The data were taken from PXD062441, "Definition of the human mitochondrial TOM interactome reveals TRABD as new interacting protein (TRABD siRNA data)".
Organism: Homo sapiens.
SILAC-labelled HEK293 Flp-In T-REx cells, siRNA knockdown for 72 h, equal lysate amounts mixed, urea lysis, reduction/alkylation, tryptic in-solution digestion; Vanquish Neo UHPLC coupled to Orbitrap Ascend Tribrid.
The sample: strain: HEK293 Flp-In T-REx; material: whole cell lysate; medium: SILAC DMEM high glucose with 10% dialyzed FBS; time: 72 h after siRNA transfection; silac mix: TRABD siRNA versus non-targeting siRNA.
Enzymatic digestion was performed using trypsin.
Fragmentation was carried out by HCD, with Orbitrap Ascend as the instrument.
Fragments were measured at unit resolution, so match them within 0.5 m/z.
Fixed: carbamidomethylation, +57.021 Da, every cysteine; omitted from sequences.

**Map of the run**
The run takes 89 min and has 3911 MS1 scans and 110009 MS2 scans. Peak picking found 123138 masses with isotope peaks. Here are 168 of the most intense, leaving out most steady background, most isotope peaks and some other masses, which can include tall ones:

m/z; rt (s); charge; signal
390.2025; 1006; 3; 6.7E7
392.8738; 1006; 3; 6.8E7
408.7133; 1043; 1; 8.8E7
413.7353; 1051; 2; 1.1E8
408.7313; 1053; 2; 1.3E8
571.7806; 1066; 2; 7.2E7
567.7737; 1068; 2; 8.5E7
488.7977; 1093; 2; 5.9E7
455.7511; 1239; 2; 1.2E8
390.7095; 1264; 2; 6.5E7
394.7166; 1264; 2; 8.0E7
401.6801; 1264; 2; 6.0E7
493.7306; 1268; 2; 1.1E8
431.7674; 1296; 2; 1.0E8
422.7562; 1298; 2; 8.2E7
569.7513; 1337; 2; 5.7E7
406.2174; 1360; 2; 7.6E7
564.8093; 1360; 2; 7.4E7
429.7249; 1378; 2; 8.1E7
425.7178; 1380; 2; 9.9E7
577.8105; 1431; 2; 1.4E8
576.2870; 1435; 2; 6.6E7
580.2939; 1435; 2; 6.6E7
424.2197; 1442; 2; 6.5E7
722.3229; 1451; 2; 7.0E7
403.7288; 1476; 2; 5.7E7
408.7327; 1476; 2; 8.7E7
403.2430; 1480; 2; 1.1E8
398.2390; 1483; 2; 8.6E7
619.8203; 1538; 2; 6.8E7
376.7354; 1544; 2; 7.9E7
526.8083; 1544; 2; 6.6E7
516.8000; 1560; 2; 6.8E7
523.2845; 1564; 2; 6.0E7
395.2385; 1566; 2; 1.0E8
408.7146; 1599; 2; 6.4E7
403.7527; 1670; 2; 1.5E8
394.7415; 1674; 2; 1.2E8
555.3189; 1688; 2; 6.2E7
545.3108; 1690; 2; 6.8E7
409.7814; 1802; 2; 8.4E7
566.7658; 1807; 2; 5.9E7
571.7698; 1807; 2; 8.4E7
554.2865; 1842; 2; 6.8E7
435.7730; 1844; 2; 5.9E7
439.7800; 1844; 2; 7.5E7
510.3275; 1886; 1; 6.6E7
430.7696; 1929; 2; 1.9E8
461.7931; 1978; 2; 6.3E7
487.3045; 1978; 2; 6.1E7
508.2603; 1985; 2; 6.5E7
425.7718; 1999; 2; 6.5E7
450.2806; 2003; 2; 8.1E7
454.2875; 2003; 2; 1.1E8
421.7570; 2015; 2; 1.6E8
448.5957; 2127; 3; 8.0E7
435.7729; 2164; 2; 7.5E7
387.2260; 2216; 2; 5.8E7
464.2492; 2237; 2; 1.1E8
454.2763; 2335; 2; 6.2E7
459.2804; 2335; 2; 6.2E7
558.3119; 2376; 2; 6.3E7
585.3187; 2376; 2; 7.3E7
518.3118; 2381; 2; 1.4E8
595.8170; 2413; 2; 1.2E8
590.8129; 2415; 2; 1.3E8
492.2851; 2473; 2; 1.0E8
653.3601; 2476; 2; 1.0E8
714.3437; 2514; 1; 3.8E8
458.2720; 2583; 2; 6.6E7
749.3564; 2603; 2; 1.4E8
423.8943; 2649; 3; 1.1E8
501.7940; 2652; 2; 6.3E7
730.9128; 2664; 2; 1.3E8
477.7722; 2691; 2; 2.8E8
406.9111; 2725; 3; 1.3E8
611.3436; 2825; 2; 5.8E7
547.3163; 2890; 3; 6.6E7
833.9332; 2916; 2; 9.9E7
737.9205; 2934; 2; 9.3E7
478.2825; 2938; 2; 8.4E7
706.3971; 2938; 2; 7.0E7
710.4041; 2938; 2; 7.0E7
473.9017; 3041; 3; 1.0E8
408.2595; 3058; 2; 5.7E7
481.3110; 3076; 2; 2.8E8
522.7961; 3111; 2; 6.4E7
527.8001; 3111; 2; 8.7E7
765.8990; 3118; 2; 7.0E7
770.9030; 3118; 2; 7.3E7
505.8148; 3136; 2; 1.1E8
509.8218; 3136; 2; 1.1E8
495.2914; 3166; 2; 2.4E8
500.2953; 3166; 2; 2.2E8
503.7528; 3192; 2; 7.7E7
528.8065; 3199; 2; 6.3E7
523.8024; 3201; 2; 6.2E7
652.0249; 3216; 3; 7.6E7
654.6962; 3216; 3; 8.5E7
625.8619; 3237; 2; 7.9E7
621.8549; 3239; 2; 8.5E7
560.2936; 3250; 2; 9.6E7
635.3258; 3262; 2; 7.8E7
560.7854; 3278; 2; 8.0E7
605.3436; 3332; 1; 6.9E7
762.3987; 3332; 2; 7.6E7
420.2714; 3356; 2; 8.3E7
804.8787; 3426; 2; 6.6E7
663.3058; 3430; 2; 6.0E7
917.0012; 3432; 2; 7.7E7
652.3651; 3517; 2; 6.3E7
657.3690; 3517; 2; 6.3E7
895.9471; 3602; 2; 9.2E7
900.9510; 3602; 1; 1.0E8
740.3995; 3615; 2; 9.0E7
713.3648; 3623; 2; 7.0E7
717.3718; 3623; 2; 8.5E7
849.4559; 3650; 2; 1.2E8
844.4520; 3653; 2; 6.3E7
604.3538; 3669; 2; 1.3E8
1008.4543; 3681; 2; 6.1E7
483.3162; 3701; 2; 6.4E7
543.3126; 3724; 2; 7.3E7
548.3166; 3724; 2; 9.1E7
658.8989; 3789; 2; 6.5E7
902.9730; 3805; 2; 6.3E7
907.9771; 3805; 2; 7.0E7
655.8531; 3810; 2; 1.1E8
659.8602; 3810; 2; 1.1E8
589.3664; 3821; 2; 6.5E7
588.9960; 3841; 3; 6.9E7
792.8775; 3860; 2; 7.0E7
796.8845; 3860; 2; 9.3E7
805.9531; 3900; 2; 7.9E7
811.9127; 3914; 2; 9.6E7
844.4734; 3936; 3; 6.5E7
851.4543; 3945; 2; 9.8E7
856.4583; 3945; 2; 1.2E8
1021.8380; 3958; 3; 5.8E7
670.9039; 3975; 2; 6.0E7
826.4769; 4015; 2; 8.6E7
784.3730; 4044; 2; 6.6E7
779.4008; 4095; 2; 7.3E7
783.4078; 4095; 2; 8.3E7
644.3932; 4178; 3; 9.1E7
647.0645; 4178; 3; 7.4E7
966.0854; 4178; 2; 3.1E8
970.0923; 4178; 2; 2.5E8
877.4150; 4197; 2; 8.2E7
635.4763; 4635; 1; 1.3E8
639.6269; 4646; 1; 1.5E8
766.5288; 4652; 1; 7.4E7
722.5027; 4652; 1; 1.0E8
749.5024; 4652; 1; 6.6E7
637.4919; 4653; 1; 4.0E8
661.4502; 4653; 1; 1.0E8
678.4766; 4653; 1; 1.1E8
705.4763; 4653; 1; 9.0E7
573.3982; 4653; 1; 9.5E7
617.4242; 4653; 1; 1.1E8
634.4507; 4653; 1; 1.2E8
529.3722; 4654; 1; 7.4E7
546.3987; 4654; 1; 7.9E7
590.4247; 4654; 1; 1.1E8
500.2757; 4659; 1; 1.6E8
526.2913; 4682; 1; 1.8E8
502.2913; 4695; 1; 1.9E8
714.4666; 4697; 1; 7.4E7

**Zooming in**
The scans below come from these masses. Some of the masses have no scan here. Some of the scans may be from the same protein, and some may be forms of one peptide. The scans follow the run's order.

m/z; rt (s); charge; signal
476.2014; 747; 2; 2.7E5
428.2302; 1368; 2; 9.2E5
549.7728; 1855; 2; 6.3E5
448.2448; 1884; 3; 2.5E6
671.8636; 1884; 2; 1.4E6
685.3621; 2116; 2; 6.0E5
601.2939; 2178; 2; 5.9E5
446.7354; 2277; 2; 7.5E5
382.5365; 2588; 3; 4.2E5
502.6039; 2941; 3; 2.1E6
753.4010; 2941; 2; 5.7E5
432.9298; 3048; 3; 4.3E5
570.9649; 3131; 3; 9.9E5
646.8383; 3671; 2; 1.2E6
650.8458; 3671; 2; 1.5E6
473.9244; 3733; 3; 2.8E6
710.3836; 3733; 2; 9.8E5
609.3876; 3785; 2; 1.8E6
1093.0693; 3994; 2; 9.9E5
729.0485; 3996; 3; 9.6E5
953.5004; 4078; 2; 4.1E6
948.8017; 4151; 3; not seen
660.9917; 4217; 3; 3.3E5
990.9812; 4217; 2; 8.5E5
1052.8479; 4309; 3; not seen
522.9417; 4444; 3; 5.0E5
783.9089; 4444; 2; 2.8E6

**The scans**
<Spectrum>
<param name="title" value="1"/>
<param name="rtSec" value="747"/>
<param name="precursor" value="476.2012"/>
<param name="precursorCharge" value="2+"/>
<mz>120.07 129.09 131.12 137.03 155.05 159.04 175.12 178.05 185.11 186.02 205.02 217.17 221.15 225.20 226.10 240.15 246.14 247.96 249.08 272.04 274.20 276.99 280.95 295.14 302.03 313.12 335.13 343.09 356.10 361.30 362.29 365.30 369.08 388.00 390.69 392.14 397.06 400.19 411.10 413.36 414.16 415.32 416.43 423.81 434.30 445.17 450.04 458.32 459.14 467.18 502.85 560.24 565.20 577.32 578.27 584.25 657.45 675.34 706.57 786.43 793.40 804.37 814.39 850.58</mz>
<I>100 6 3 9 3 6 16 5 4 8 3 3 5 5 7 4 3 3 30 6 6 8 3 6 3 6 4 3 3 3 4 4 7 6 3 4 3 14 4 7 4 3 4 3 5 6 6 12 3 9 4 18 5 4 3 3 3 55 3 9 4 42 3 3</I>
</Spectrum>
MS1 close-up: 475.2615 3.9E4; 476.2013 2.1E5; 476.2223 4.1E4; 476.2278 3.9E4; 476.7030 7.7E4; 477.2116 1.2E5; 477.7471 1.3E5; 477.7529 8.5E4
Fragment annotation: 155.05 is y1+, 226.10 is y2+, 313.12 is y3+, 400.19 is y4+, 560.24 is y5+, 675.34 is y6+, 804.37 is y7+, 276.99 is b2+, 392.14 is b3+, 137.03 is y1-H2O+, 295.14 is y3-H2O+, 249.08 is a2+, 467.18 is precursor-H2O++
Ranked matches:
#1 FEDCSSAK[Label:13C(6)15N(2)] (0.99)
Protein: ATP-dependent RNA helicase DHX15 (DHX15, O43143)

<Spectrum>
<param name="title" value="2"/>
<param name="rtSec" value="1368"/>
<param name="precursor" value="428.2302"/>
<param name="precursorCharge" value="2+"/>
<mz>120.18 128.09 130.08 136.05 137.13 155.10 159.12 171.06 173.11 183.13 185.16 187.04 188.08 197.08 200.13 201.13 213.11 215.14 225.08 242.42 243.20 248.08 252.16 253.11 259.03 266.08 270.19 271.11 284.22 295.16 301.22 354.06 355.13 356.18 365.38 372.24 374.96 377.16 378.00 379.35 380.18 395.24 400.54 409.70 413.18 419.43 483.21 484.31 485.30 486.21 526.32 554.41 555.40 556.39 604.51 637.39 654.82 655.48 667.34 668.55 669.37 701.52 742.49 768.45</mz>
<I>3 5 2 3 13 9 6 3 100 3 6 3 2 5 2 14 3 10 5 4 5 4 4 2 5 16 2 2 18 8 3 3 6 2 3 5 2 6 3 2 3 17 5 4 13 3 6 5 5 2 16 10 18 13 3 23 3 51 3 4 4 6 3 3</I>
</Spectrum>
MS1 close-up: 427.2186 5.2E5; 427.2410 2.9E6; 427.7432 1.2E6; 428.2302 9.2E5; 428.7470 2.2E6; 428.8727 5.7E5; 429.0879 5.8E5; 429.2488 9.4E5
Fragment annotation: 155.10 is y1+, 284.22 is y2+, 413.18 is y3+, 526.32 is y4+, 655.48 is y5+, 768.45 is y6+, 201.13 is b2+, 137.13 is y1-H2O+, 266.08 is y2-H2O+, 395.24 is y3-H2O+, 637.39 is y5-H2O+, 183.13 is b2-H2O+, 554.41 is b5-H2O+, 173.11 is a2+
Ranked matches:
#1 SLEIEEK[Label:13C(6)15N(2)] (0.99)
Protein: Serine/threonine-protein phosphatase 2A 55 kDa regulatory subunit B alpha isoform (PPP2R2A, P63151) (or a close relative)

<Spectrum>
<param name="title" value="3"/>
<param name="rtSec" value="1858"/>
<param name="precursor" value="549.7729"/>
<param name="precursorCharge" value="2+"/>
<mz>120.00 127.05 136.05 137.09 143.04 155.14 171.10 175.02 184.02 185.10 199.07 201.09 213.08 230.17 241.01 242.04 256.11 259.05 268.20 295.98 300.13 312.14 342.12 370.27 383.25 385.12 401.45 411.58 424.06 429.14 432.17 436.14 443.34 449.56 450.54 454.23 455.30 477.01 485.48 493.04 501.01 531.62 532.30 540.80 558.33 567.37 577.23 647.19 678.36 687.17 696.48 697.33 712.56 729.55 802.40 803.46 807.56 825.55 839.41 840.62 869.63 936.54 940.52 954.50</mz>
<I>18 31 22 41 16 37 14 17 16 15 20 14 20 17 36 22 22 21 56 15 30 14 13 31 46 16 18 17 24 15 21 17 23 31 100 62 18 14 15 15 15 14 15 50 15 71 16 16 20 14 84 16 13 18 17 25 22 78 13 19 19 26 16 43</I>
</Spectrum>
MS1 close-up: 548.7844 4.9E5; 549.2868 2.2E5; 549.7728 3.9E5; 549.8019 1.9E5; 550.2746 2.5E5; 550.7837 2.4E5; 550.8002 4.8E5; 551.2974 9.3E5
Fragment annotation: 155.14 is y1+, 268.20 is y2+, 383.25 is y3+, 454.23 is y4+, 567.37 is y5+, 696.48 is y6+, 825.55 is y7+, 954.50 is y8+, 532.30 is b5+, 137.09 is y1-H2O+, 678.36 is y6-H2O+, 936.54 is y8-H2O+, 127.05 is b2-H2O+, 256.11 is b3-H2O+, 385.12 is b4-H2O+, 540.80 is precursor-H2O++, 455.30 is y4+ 13C, 697.33 is y6+ 13C
Ranked matches:
#1 GSEEELADIK[Label:13C(6)15N(2)] (0.99)
Protein: DnaJ homolog subfamily C member 9 (DNAJC9, Q8WXX5)

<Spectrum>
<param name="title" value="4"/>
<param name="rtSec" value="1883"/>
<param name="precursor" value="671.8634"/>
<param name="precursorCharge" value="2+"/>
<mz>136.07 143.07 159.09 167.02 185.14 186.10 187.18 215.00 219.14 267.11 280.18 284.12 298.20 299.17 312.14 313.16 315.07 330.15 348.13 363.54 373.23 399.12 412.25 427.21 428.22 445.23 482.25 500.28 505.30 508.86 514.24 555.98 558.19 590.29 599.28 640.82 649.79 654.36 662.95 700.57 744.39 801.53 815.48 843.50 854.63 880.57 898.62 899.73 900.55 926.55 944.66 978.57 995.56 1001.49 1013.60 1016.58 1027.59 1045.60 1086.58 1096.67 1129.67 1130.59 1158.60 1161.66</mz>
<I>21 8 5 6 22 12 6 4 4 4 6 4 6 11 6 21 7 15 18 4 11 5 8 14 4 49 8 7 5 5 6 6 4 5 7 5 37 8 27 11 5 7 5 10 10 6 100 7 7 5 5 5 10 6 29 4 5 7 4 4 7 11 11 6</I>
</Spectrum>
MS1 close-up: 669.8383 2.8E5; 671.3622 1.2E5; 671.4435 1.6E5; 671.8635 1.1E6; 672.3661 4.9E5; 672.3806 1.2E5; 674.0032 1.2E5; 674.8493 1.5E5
Fragment annotation: 185.14 is y1+, 298.20 is y2+, 500.28 is y4+, 700.57 is y6+, 801.53 is y7+, 898.62 is y8+, 1013.60 is y9+, 330.15 is b2+, 445.23 is b3+, 744.39 is b6+, 843.50 is b7+, 1045.60 is b9+, 1158.60 is b10+, 280.18 is y2-H2O+, 482.25 is y4-H2O+, 880.57 is y8-H2O+, 995.56 is y9-H2O+, 1161.66 is y10-H2O+, 312.14 is b2-H2O+, 313.16 is b2-NH3+, 427.21 is b3-H2O+, 926.55 is b8-H2O+, 1027.59 is b9-H2O+, 815.48 is a7+, 1130.59 is a10+, 662.95 is precursor-H2O++, 899.73 is y8+ 13C
Ranked matches:
#1 YR[Label:13C(6)15N(4)]DPTTVTTLR[Label:13C(6)15N(4)] (0.99)
Protein: Serine/threonine-protein phosphatase 2A 55 kDa regulatory subunit B alpha isoform (PPP2R2A, P63151)

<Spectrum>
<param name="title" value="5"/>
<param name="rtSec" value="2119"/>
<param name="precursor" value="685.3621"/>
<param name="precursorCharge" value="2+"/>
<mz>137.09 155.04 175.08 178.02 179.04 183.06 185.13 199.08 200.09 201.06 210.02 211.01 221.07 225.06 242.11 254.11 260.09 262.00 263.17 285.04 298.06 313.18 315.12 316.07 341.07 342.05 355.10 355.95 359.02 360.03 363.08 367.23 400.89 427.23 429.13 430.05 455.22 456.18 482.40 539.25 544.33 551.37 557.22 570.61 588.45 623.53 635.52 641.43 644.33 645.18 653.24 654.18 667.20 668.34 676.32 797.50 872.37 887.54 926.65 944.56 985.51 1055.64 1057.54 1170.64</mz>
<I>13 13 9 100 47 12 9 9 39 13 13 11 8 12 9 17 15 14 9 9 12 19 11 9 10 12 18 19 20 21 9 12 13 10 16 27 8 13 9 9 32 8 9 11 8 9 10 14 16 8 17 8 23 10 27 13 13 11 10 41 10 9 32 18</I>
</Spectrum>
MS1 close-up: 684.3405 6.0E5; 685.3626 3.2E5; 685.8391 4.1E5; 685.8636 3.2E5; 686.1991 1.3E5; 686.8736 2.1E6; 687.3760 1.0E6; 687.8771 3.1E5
Fragment annotation: 155.04 is y1+, 544.33 is y4+, 887.54 is y8+, 944.56 is y9+, 1057.54 is y10+, 1170.64 is y11+, 200.09 is b2+, 313.18 is b3+, 137.09 is y1-H2O+, 183.06 is b2-NH3+, 455.22 is a5+, 676.32 is precursor-H2O++
Ranked matches:
#1 AQILGGANTPYEK[Label:13C(6)15N(2)] (0.99)
Protein: Ubiquitin-conjugating enzyme E2 T (UBE2T, Q9NPD8)

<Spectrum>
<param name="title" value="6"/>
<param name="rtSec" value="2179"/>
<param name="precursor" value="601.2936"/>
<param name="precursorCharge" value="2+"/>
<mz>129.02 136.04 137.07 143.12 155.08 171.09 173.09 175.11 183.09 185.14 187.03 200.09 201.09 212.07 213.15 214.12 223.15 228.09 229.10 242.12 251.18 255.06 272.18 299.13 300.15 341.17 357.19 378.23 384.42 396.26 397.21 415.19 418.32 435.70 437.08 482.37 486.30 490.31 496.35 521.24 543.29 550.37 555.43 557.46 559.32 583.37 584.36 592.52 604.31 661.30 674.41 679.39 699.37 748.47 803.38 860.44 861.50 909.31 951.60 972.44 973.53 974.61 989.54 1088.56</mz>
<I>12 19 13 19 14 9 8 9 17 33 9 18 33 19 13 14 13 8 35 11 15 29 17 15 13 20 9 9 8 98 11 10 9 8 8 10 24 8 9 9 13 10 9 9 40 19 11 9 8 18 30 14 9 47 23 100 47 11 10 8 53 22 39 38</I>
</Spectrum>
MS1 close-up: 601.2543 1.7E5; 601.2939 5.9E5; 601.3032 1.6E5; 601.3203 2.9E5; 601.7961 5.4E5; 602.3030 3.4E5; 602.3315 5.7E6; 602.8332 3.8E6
Fragment annotation: 155.08 is y1+, 212.07 is y2+, 299.13 is y3+, 396.26 is y4+, 559.32 is y5+, 674.41 is y6+, 803.38 is y7+, 860.44 is y8+, 973.53 is y9+, 1088.56 is y10+, 229.10 is b2+, 378.23 is y4-H2O+, 972.44 is b9-H2O+, 201.09 is a2+, 592.52 is precursor-H2O++, 136.04 is immonium Y, 397.21 is y4+ 13C, 861.50 is y8+ 13C, 974.61 is y9+ 13C
Ranked matches:
#1 LDLGEDYPSGK[Label:13C(6)15N(2)] (0.99)
Protein: ATP-dependent RNA helicase DHX15 (DHX15, O43143)

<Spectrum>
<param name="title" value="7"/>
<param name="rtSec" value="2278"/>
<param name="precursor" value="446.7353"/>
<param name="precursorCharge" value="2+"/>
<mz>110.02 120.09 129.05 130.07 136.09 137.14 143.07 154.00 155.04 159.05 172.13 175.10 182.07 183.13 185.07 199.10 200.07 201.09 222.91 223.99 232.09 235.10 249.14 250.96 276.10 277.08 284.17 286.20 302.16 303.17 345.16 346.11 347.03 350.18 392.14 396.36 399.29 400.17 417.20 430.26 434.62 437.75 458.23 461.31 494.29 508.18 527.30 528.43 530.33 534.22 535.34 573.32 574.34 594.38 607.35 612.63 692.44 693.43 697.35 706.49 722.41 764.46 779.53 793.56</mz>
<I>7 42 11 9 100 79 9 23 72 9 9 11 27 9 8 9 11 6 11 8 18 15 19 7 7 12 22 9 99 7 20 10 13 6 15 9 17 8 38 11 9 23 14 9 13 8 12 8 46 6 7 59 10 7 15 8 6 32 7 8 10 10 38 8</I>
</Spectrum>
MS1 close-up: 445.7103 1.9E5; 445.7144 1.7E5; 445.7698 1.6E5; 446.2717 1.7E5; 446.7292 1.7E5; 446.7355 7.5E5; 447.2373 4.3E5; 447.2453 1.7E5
Fragment annotation: 155.04 is y1+, 302.16 is y2+, 417.20 is y3+, 530.33 is y4+, 693.43 is y5+, 764.46 is y6+, 200.07 is b2+, 284.17 is y2-H2O+, 182.07 is b2-H2O+, 345.16 is b3-H2O+, 458.23 is b4-H2O+, 573.32 is b5-H2O+, 172.13 is a2+, 437.75 is precursor-H2O++, 120.09 is immonium F, 136.09 is immonium Y, 574.34 is b5-H2O+ 13C
Ranked matches:
#1 QAYLDFK[Label:13C(6)15N(2)] (0.99)
Protein: DnaJ homolog subfamily C member 9 (DNAJC9, Q8WXX5)

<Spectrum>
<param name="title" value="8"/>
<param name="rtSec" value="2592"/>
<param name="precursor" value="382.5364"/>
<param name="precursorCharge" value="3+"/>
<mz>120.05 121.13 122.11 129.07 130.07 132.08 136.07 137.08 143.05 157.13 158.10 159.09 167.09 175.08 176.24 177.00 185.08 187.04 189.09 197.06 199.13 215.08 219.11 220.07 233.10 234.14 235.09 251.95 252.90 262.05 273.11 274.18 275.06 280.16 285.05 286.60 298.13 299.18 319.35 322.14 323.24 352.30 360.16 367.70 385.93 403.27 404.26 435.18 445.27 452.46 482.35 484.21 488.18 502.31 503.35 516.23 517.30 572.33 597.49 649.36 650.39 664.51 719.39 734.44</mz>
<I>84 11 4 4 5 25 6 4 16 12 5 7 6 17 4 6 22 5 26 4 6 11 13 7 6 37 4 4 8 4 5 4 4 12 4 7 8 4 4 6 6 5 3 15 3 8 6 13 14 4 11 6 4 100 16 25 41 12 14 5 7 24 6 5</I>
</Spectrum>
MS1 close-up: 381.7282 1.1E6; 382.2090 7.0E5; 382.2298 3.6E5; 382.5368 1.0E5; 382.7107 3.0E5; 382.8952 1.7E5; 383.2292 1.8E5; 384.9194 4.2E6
Fragment annotation: 435.18 is y3+, 572.33 is y4+, 286.60 is y4++, 719.39 is y5+, 360.16 is y5++, 157.13 is a2+, 185.08 is y1+ or b2+, 120.05 is immonium F, 136.07 is immonium Y
Ranked matches:
#1 AIELFHSYR[Label:13C(6)15N(4)] (0.40)
Protein: Tyrosine-protein phosphatase non-receptor type 9 (PTPN9, P43378), if the peptide is right

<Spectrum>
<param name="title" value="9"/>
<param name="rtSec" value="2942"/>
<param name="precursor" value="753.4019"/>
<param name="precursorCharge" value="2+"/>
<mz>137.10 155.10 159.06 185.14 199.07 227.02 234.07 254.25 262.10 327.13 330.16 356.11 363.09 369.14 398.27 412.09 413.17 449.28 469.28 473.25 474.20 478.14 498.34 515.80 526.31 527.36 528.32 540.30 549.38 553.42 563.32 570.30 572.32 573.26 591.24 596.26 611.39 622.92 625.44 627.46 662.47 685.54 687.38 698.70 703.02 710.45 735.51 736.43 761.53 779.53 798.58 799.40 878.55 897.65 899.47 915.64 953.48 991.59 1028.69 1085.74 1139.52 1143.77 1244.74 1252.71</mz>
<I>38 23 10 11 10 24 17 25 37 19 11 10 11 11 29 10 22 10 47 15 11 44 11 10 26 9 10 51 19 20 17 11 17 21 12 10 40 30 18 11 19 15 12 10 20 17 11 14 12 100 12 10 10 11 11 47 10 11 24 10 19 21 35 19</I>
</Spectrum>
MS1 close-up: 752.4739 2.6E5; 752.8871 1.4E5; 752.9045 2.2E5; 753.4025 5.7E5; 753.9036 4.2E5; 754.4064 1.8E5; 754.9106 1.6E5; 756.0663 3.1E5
Fragment annotation: 155.10 is y1+, 254.25 is y2+, 553.42 is y4+, 779.53 is y6+, 915.64 is y7+, 1028.69 is y8+, 1143.77 is y9+, 1244.74 is y10+, 622.92 is y10++, 703.02 is y11++, 262.10 is b2+, 363.09 is b3+, 478.14 is b4+, 591.24 is b5+, 953.48 is b8+, 1139.52 is b9+, 1252.71 is b10+, 137.10 is y1-H2O+, 761.53 is y6-H2O+, 573.26 is b5-H2O+, 710.45 is b6-NH3+, 234.07 is a2+, 563.32 is a5+, 159.06 is immonium W
Ranked matches:
#1 TCTDIK[Label:13C(6)15N(2)]PEWLVK[Label:13C(6)15N(2)] (0.99)
Protein: ATP-dependent RNA helicase DHX15 (DHX15, O43143)

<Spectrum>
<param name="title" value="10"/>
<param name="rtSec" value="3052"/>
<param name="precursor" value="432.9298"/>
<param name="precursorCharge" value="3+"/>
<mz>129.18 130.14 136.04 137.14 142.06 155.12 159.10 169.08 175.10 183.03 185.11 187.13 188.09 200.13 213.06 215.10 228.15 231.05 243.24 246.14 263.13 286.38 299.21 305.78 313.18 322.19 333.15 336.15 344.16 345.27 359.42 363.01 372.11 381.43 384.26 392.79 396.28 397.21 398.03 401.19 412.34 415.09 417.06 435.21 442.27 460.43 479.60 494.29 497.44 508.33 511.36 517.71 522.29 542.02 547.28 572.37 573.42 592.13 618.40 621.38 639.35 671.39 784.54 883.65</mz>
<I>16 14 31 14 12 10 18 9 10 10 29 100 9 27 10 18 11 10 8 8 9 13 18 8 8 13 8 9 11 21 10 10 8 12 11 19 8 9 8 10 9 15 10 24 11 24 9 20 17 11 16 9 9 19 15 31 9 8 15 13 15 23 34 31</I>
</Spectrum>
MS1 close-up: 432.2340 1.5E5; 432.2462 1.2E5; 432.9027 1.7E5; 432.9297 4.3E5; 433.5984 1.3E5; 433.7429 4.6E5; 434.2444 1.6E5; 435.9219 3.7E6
Fragment annotation: 185.11 is y1+, 322.19 is y2+, 435.21 is y3+, 572.37 is y4+, 671.39 is y5+, 336.15 is y5++, 784.54 is y6+, 392.79 is y6++, 883.65 is y7+, 442.27 is y7++, 542.02 is y9++, 215.10 is b2+, 397.21 is b4-NH3+, 187.13 is a2+, 573.42 is y4+ 13C
Ranked matches:
#1 TIAQVLVHLHR[Label:13C(6)15N(4)] (0.99)
Protein: Gamma-soluble NSF attachment protein (NAPG, Q99747)

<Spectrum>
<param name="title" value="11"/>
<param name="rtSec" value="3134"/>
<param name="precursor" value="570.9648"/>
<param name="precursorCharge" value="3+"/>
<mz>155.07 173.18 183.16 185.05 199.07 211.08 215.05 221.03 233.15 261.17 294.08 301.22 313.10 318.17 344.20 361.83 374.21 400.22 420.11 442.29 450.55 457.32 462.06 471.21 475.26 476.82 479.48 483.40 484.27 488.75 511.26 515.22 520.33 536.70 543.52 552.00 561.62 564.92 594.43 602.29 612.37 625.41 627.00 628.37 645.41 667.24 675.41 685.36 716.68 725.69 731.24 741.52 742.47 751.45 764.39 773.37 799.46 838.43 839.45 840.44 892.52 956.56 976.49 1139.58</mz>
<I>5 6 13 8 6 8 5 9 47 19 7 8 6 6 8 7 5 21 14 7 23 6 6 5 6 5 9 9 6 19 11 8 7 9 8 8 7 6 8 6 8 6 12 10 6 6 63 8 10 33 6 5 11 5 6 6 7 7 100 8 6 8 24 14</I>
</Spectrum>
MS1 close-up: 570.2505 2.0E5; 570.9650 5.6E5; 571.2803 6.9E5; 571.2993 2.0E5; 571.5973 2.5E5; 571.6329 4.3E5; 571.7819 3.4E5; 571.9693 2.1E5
Fragment annotation: 185.05 is y1+, 313.10 is y3+, 400.22 is y4+, 515.22 is y5+, 628.37 is y6+, 742.47 is y7+, 839.45 is y8+, 420.11 is y8++, 976.49 is y9+, 488.75 is y9++, 1139.58 is y10+, 627.00 is y11++, 675.41 is y12++, 450.55 is y12+++, 725.69 is y13++, 261.17 is b2+, 344.20 is b3-H2O+, 233.15 is a2+, 840.44 is y8+ 13C
Ranked matches:
#1 FLTPIYHPNIDSAGR[Label:13C(6)15N(4)] (0.99)
Protein: Ubiquitin-conjugating enzyme E2 T (UBE2T, Q9NPD8)

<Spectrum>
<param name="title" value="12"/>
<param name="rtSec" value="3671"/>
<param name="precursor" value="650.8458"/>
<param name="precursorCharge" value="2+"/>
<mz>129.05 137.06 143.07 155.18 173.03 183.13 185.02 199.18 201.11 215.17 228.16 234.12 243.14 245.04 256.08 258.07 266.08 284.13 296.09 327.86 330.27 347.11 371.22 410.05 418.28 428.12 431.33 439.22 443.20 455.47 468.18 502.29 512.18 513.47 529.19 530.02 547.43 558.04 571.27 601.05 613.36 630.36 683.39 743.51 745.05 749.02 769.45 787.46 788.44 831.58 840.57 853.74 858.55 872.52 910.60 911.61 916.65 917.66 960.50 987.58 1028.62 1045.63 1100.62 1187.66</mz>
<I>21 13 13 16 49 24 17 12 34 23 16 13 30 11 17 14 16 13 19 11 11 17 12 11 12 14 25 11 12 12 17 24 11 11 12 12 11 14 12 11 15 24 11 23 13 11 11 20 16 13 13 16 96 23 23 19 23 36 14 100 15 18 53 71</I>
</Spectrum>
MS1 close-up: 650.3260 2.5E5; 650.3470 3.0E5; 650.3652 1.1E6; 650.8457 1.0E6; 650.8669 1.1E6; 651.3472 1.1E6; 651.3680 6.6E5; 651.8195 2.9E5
Fragment annotation: 155.18 is y1+, 284.13 is y2+, 431.33 is y3+, 502.29 is y4+, 630.36 is y5+, 743.51 is y6+, 858.55 is y7+, 987.58 is y8+, 1100.62 is y9+, 1187.66 is y10+, 201.11 is b2+, 443.20 is b4+, 613.36 is y5-NH3+, 183.13 is b2-H2O+, 173.03 is a2+
Ranked matches:
#1 ISLEDIQAFEK[Label:13C(6)15N(2)] (0.99)
Protein: DnaJ homolog subfamily C member 9 (DNAJC9, Q8WXX5)

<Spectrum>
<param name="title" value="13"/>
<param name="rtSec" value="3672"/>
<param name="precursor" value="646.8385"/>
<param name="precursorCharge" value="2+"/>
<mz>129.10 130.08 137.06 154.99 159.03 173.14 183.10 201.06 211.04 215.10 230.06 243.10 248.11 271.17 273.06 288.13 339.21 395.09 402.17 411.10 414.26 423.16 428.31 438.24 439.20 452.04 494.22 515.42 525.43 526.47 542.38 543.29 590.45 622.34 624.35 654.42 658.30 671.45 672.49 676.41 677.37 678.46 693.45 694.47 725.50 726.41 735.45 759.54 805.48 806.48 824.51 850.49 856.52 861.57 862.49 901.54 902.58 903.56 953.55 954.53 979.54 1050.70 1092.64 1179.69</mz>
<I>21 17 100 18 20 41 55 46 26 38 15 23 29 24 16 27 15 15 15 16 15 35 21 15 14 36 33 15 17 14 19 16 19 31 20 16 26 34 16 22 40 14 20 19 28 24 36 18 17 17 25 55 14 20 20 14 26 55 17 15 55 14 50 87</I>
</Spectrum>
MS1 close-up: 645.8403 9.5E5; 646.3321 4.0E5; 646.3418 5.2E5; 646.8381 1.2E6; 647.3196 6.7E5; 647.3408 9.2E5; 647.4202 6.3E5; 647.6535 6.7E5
Against scan 12, the neutral mass is about 8.01 Da lighter. Recurring here: scan 12's b2+. Moved by the same mass: scan 12's y3+ to 423.16, y4+ to 494.22, y5+ to 622.34, y6+ to 735.45, y7+ to 850.49.
Fragment annotation: 423.16 is y3+, 494.22 is y4+, 622.34 is y5+, 735.45 is y6+, 850.49 is y7+, 979.54 is y8+, 1092.64 is y9+, 1179.69 is y10+, 590.45 is y10++, 201.06 is b2+, 671.45 is b6+, 129.10 is y1-H2O+, 183.10 is b2-H2O+, 173.14 is a2+, 672.49 is b6+ 13C
Ranked matches:
#1 ISLEDIQAFEK (0.99)
Protein: DnaJ homolog subfamily C member 9 (DNAJC9, Q8WXX5)

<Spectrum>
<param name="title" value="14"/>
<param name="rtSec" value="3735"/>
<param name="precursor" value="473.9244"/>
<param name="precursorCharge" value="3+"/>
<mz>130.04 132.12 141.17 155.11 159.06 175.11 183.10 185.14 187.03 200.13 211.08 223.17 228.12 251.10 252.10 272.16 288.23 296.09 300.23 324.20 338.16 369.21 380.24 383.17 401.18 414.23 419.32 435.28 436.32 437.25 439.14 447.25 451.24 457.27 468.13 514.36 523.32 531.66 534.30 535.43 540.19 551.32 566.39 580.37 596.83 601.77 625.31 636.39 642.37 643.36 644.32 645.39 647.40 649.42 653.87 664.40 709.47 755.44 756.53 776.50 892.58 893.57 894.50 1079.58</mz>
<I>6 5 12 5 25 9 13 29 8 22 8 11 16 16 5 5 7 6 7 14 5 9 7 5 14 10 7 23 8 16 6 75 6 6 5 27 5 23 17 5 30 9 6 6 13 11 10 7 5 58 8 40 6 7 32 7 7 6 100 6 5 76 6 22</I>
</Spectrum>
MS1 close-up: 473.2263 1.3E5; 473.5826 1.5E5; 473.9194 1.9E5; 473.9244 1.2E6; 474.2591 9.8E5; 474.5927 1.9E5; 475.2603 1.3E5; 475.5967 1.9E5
Fragment annotation: 185.14 is y1+, 300.23 is y2+, 401.18 is y3+, 514.36 is y4+, 643.36 is y5+, 756.53 is y6+, 893.57 is y7+, 447.25 is y7++, 1079.58 is y8+, 540.19 is y8++, 596.83 is y9++, 653.87 is y10++, 228.12 is b2+, 664.40 is b5+, 383.17 is y3-H2O+, 625.31 is y5-H2O+, 211.08 is b2-NH3+, 380.24 is b6-H2O++, 200.13 is a2+, 159.06 is immonium W, 644.32 is y5+ 13C, 894.50 is y7+ 13C
Ranked matches:
#1 INLWHLEITDR[Label:13C(6)15N(4)] (0.99)
Protein: Serine/threonine-protein phosphatase 2A 55 kDa regulatory subunit B alpha isoform (PPP2R2A, P63151) (or a close relative)

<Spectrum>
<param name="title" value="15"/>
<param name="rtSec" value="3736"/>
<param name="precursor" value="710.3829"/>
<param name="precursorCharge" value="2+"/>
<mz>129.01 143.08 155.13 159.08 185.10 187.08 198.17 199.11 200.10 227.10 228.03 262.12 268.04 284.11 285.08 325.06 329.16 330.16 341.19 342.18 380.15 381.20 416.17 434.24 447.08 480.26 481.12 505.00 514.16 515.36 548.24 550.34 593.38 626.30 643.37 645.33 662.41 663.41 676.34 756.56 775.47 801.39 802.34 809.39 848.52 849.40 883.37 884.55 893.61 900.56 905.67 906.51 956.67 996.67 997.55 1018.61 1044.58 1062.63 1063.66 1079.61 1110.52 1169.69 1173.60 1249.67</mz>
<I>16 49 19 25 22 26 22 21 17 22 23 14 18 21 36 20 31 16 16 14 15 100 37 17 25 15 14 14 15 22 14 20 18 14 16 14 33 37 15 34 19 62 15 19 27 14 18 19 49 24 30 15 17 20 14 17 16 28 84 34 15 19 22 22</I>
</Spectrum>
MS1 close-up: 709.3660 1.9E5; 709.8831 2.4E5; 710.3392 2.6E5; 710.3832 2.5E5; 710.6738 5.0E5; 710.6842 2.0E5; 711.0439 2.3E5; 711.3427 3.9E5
Same neutral mass as scan 14, in a different charge state and at about the same time. Shared peaks include scan 14's b2+, y1+, y4+, y5+, y6+, y7+ and y8+.
Fragment annotation: 185.10 is y1+, 514.16 is y4+, 643.37 is y5+, 756.56 is y6+, 893.61 is y7+, 1079.61 is y8+, 228.03 is b2+, 341.19 is b3+, 626.30 is y5-NH3+, 1062.63 is y8-NH3+, 159.08 is immonium W
Ranked matches:
#1 INLWHLEITDR[Label:13C(6)15N(4)] (0.99)
Protein: Serine/threonine-protein phosphatase 2A 55 kDa regulatory subunit B alpha isoform (PPP2R2A, P63151) (or a close relative)

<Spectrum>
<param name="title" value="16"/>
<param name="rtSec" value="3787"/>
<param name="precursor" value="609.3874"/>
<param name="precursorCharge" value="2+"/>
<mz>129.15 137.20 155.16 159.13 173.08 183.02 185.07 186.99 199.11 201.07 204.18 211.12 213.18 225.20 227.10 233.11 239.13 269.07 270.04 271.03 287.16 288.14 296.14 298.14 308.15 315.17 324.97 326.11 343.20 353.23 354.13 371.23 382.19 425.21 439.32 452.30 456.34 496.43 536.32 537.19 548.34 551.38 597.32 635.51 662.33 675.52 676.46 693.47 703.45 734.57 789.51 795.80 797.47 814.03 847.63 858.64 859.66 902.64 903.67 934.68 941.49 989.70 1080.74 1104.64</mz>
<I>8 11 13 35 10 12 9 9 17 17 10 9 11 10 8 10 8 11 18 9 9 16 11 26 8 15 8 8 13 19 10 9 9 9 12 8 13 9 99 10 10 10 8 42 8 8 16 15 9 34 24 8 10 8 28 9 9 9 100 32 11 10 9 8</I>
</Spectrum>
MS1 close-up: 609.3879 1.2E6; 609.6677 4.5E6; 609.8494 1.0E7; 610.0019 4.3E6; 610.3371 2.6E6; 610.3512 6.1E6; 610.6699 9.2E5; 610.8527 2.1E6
Fragment annotation: 155.16 is y1+, 382.19 is y4+, 439.32 is y5+, 536.32 is y6+, 635.51 is y7+, 734.57 is y8+, 847.63 is y9+, 934.68 is y10+, 1104.64 is y12+, 371.23 is b4+, 137.20 is y1-H2O+, 353.23 is b4-H2O+, 456.34 is a5+, 537.19 is y6+ 13C
Ranked matches:
#1 LGLSLVVPGGGIK[Label:13C(6)15N(2)] (0.99)
Protein: Gamma-soluble NSF attachment protein (NAPG, Q99747)

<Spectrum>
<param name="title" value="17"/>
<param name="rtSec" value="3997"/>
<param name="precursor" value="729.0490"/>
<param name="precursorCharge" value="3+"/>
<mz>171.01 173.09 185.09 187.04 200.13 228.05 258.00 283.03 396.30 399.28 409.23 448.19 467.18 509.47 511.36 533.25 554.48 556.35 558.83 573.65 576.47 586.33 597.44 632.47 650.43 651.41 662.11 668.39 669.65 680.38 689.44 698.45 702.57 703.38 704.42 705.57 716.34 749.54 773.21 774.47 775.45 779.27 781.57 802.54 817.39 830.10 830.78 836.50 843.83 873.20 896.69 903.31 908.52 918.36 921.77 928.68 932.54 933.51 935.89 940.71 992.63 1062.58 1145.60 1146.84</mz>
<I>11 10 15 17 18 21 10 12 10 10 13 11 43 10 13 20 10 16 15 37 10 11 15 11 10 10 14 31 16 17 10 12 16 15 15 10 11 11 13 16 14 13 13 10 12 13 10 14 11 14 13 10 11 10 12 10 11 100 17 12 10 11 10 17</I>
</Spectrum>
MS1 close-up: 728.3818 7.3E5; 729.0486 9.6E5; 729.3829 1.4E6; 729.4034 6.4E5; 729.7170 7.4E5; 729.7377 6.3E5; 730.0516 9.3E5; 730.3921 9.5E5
Fragment annotation: 586.33 is y5+, 749.54 is y6+, 836.50 is y7+, 933.51 is y8+, 467.18 is y8++, 228.05 is b2+, 597.44 is b5+, 668.39 is b6+, 781.57 is b7+, 200.13 is a2+
Ranked matches:
#1 NIIQQAIDAGEVPSYNAFVK[Label:13C(6)15N(2)] (0.90)
Protein: DnaJ homolog subfamily C member 9 (DNAJC9, Q8WXX5)

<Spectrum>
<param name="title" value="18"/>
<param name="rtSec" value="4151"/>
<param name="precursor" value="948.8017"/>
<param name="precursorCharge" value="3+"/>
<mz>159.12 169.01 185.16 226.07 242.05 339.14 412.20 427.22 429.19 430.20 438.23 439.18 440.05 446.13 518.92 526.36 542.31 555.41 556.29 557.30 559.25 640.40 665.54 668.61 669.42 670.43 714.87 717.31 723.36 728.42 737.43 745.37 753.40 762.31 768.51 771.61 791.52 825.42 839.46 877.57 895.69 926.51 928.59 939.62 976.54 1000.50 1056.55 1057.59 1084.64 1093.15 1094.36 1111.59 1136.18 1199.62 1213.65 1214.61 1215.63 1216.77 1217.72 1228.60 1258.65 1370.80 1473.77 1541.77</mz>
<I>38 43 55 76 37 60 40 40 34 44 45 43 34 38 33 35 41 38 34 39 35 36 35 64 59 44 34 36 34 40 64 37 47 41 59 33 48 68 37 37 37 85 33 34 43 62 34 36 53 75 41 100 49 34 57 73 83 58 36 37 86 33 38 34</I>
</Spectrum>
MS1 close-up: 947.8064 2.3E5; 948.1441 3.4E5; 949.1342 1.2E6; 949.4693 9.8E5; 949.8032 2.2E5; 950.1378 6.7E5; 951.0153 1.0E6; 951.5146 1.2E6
Fragment annotation: 226.07 is y2+, 412.20 is y3+, 526.36 is y4+, 640.40 is y5+, 768.51 is y7+, 825.42 is y8+, 926.51 is y9+, 1111.59 is y11+, 1258.65 is y12+, 1136.18 is y20++, 1228.60 is y22++, 1000.50 is b9+, 1473.77 is b13+, 737.43 is b13++, 159.12 is immonium W
Ranked matches:
#1 SGPFGQLFR[Label:13C(6)15N(4)]PDNFIFGQTGAGNNWAK[Label:13C(6)15N(2)] (0.99)
Protein: Tubulin beta-6 chain (TUBB6, Q9BUF5)

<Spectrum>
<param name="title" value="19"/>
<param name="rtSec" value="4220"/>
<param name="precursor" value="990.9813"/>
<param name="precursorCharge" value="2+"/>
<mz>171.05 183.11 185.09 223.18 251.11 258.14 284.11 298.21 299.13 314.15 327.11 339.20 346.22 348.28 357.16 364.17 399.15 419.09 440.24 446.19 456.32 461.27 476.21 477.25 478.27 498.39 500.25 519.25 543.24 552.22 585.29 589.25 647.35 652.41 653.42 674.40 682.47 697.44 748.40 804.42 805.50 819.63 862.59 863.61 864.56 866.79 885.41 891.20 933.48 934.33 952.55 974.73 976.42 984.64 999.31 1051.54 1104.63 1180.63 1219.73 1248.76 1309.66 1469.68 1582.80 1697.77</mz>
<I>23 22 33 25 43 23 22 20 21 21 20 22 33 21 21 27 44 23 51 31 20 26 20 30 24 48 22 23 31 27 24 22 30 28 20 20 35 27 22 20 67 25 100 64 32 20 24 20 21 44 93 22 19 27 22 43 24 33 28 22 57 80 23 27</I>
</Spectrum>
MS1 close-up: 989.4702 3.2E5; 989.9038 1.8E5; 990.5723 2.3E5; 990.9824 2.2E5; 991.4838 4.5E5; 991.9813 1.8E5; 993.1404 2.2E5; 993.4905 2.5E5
Fragment annotation: 185.09 is y1+, 348.28 is y2+, 461.27 is y3+, 647.35 is y5+, 748.40 is y6+, 805.50 is y7+, 952.55 is y8+, 1051.54 is y9+, 1180.63 is y10+, 1309.66 is y11+, 1469.68 is y12+, 1582.80 is y13+, 1697.77 is y14+, 171.05 is b2+, 284.11 is b3+, 399.15 is b4+
Ranked matches:
#1 GLLDLCEEVFGTADLYR[Label:13C(6)15N(4)] (0.99)
Protein: DnaJ homolog subfamily C member 9 (DNAJC9, Q8WXX5)

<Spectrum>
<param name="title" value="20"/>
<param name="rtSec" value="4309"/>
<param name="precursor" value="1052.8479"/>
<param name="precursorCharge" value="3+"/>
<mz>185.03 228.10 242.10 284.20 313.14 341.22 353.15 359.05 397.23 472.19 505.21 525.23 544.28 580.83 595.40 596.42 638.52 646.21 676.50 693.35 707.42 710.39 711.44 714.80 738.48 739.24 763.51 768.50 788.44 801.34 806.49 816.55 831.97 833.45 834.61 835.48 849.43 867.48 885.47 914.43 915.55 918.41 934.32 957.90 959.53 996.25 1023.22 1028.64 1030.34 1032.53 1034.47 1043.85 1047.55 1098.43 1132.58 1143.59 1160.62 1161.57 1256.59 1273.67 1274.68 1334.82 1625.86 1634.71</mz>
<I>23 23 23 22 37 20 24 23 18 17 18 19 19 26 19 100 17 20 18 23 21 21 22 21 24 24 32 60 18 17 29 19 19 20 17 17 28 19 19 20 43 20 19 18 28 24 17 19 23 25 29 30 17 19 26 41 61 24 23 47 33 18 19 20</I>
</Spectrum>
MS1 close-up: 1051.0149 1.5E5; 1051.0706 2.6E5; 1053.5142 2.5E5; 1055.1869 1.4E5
Fragment annotation: no ion series assigned
Ranked matches: no peptide assigned

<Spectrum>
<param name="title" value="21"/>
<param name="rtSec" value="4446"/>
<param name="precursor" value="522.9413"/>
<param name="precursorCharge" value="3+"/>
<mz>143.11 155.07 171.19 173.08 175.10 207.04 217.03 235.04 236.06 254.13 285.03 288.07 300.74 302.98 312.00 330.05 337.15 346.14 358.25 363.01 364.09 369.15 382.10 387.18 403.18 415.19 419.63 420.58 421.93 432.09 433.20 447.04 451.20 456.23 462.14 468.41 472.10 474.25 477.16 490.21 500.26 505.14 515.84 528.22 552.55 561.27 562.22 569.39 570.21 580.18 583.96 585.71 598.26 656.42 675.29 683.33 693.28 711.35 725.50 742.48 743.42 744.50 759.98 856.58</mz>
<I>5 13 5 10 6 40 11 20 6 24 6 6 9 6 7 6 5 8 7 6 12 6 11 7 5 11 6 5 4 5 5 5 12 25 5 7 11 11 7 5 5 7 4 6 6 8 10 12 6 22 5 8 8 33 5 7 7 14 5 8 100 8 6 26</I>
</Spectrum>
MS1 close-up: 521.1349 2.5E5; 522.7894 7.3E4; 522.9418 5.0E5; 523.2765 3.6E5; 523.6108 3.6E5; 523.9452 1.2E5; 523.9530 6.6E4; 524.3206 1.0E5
Fragment annotation: 155.07 is y1+, 254.13 is y2+, 369.15 is y3+, 456.23 is y4+, 569.39 is y5+, 656.42 is y6+, 743.42 is y7+, 856.58 is y8+, 235.04 is b2+, 382.10 is b3+, 598.26 is b5+, 711.35 is b6+, 217.03 is b2-H2O+, 451.20 is b4-H2O+, 580.18 is b5-H2O+, 207.04 is a2+, 744.50 is y7+ 13C
Ranked matches:
#1 SFFSEIISSISDVK[Label:13C(6)15N(2)] (0.99)
Protein: Serine/threonine-protein phosphatase 2A 55 kDa regulatory subunit B alpha isoform (PPP2R2A, P63151) (or a close relative)

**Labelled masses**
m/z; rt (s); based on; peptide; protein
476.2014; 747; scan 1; FEDCSSAK[Label:13C(6)15N(2)]; DHX15
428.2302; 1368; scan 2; SLEIEEK[Label:13C(6)15N(2)]; PPP2R2A (or a close relative)
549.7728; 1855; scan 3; GSEEELADIK[Label:13C(6)15N(2)]; DNAJC9
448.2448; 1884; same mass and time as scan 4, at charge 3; YR[Label:13C(6)15N(4)]DPTTVTTLR[Label:13C(6)15N(4)]; PPP2R2A
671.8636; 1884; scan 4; YR[Label:13C(6)15N(4)]DPTTVTTLR[Label:13C(6)15N(4)]; PPP2R2A
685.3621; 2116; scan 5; AQILGGANTPYEK[Label:13C(6)15N(2)]; UBE2T
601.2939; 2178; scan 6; LDLGEDYPSGK[Label:13C(6)15N(2)]; DHX15
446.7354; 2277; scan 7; QAYLDFK[Label:13C(6)15N(2)]; DNAJC9
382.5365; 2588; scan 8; AIELFHSYR[Label:13C(6)15N(4)] (only a guess); PTPN9, if the peptide is right
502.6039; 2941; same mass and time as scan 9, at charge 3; TCTDIK[Label:13C(6)15N(2)]PEWLVK[Label:13C(6)15N(2)]; DHX15
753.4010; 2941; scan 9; TCTDIK[Label:13C(6)15N(2)]PEWLVK[Label:13C(6)15N(2)]; DHX15
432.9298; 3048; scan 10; TIAQVLVHLHR[Label:13C(6)15N(4)]; NAPG
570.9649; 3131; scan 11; FLTPIYHPNIDSAGR[Label:13C(6)15N(4)]; UBE2T
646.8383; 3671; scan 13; ISLEDIQAFEK; DNAJC9
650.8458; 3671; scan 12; ISLEDIQAFEK[Label:13C(6)15N(2)]; DNAJC9
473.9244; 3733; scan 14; INLWHLEITDR[Label:13C(6)15N(4)]; PPP2R2A (or a close relative)
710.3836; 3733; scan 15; INLWHLEITDR[Label:13C(6)15N(4)]; PPP2R2A (or a close relative)
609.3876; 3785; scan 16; LGLSLVVPGGGIK[Label:13C(6)15N(2)]; NAPG
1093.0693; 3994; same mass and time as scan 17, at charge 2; NIIQQAIDAGEVPSYNAFVK[Label:13C(6)15N(2)]; DNAJC9
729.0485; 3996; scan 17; NIIQQAIDAGEVPSYNAFVK[Label:13C(6)15N(2)]; DNAJC9
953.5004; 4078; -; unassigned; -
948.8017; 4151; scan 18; SGPFGQLFR[Label:13C(6)15N(4)]PDNFIFGQTGAGNNWAK[Label:13C(6)15N(2)]; TUBB6
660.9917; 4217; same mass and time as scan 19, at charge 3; GLLDLCEEVFGTADLYR[Label:13C(6)15N(4)]; DNAJC9
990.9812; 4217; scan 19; GLLDLCEEVFGTADLYR[Label:13C(6)15N(4)]; DNAJC9
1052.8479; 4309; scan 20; unassigned; -
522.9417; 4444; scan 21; SFFSEIISSISDVK[Label:13C(6)15N(2)]; PPP2R2A (or a close relative)
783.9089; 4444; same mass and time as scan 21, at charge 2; SFFSEIISSISDVK[Label:13C(6)15N(2)]; PPP2R2A (or a close relative)

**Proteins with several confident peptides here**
- Scans 1, 6 and 9: 3 peptides of ATP-dependent RNA helicase DHX15 (DHX15, O43143). These scans cover residues 7-17, 223-230 and 749-760 of its 795 residues.
- Scans 2, 4, 14, 15 and 21: 4 peptides of Serine/threonine-protein phosphatase 2A 55 kDa regulatory subunit B alpha isoform (PPP2R2A, P63151). These scans cover residues 89-95, 143-153, 200-210 and 279-292 of its 447 residues. 3 of the peptides could also come from a close relative.
- Scans 3, 7, 12, 13, 17 and 19: 5 peptides of DnaJ homolog subfamily C member 9 (DNAJC9, Q8WXX5). These scans cover residues 2-18, 108-118, 122-138 and 161-180 of its 260 residues.
- Scans 5 and 11: 2 peptides of Ubiquitin-conjugating enzyme E2 T (UBE2T, Q9NPD8). These scans cover residues 36-48 and 70-84 of its 197 residues.
- Scans 10 and 16: 2 peptides of Gamma-soluble NSF attachment protein (NAPG, Q99747). These scans cover residues 197-207 and 269-281 of its 312 residues.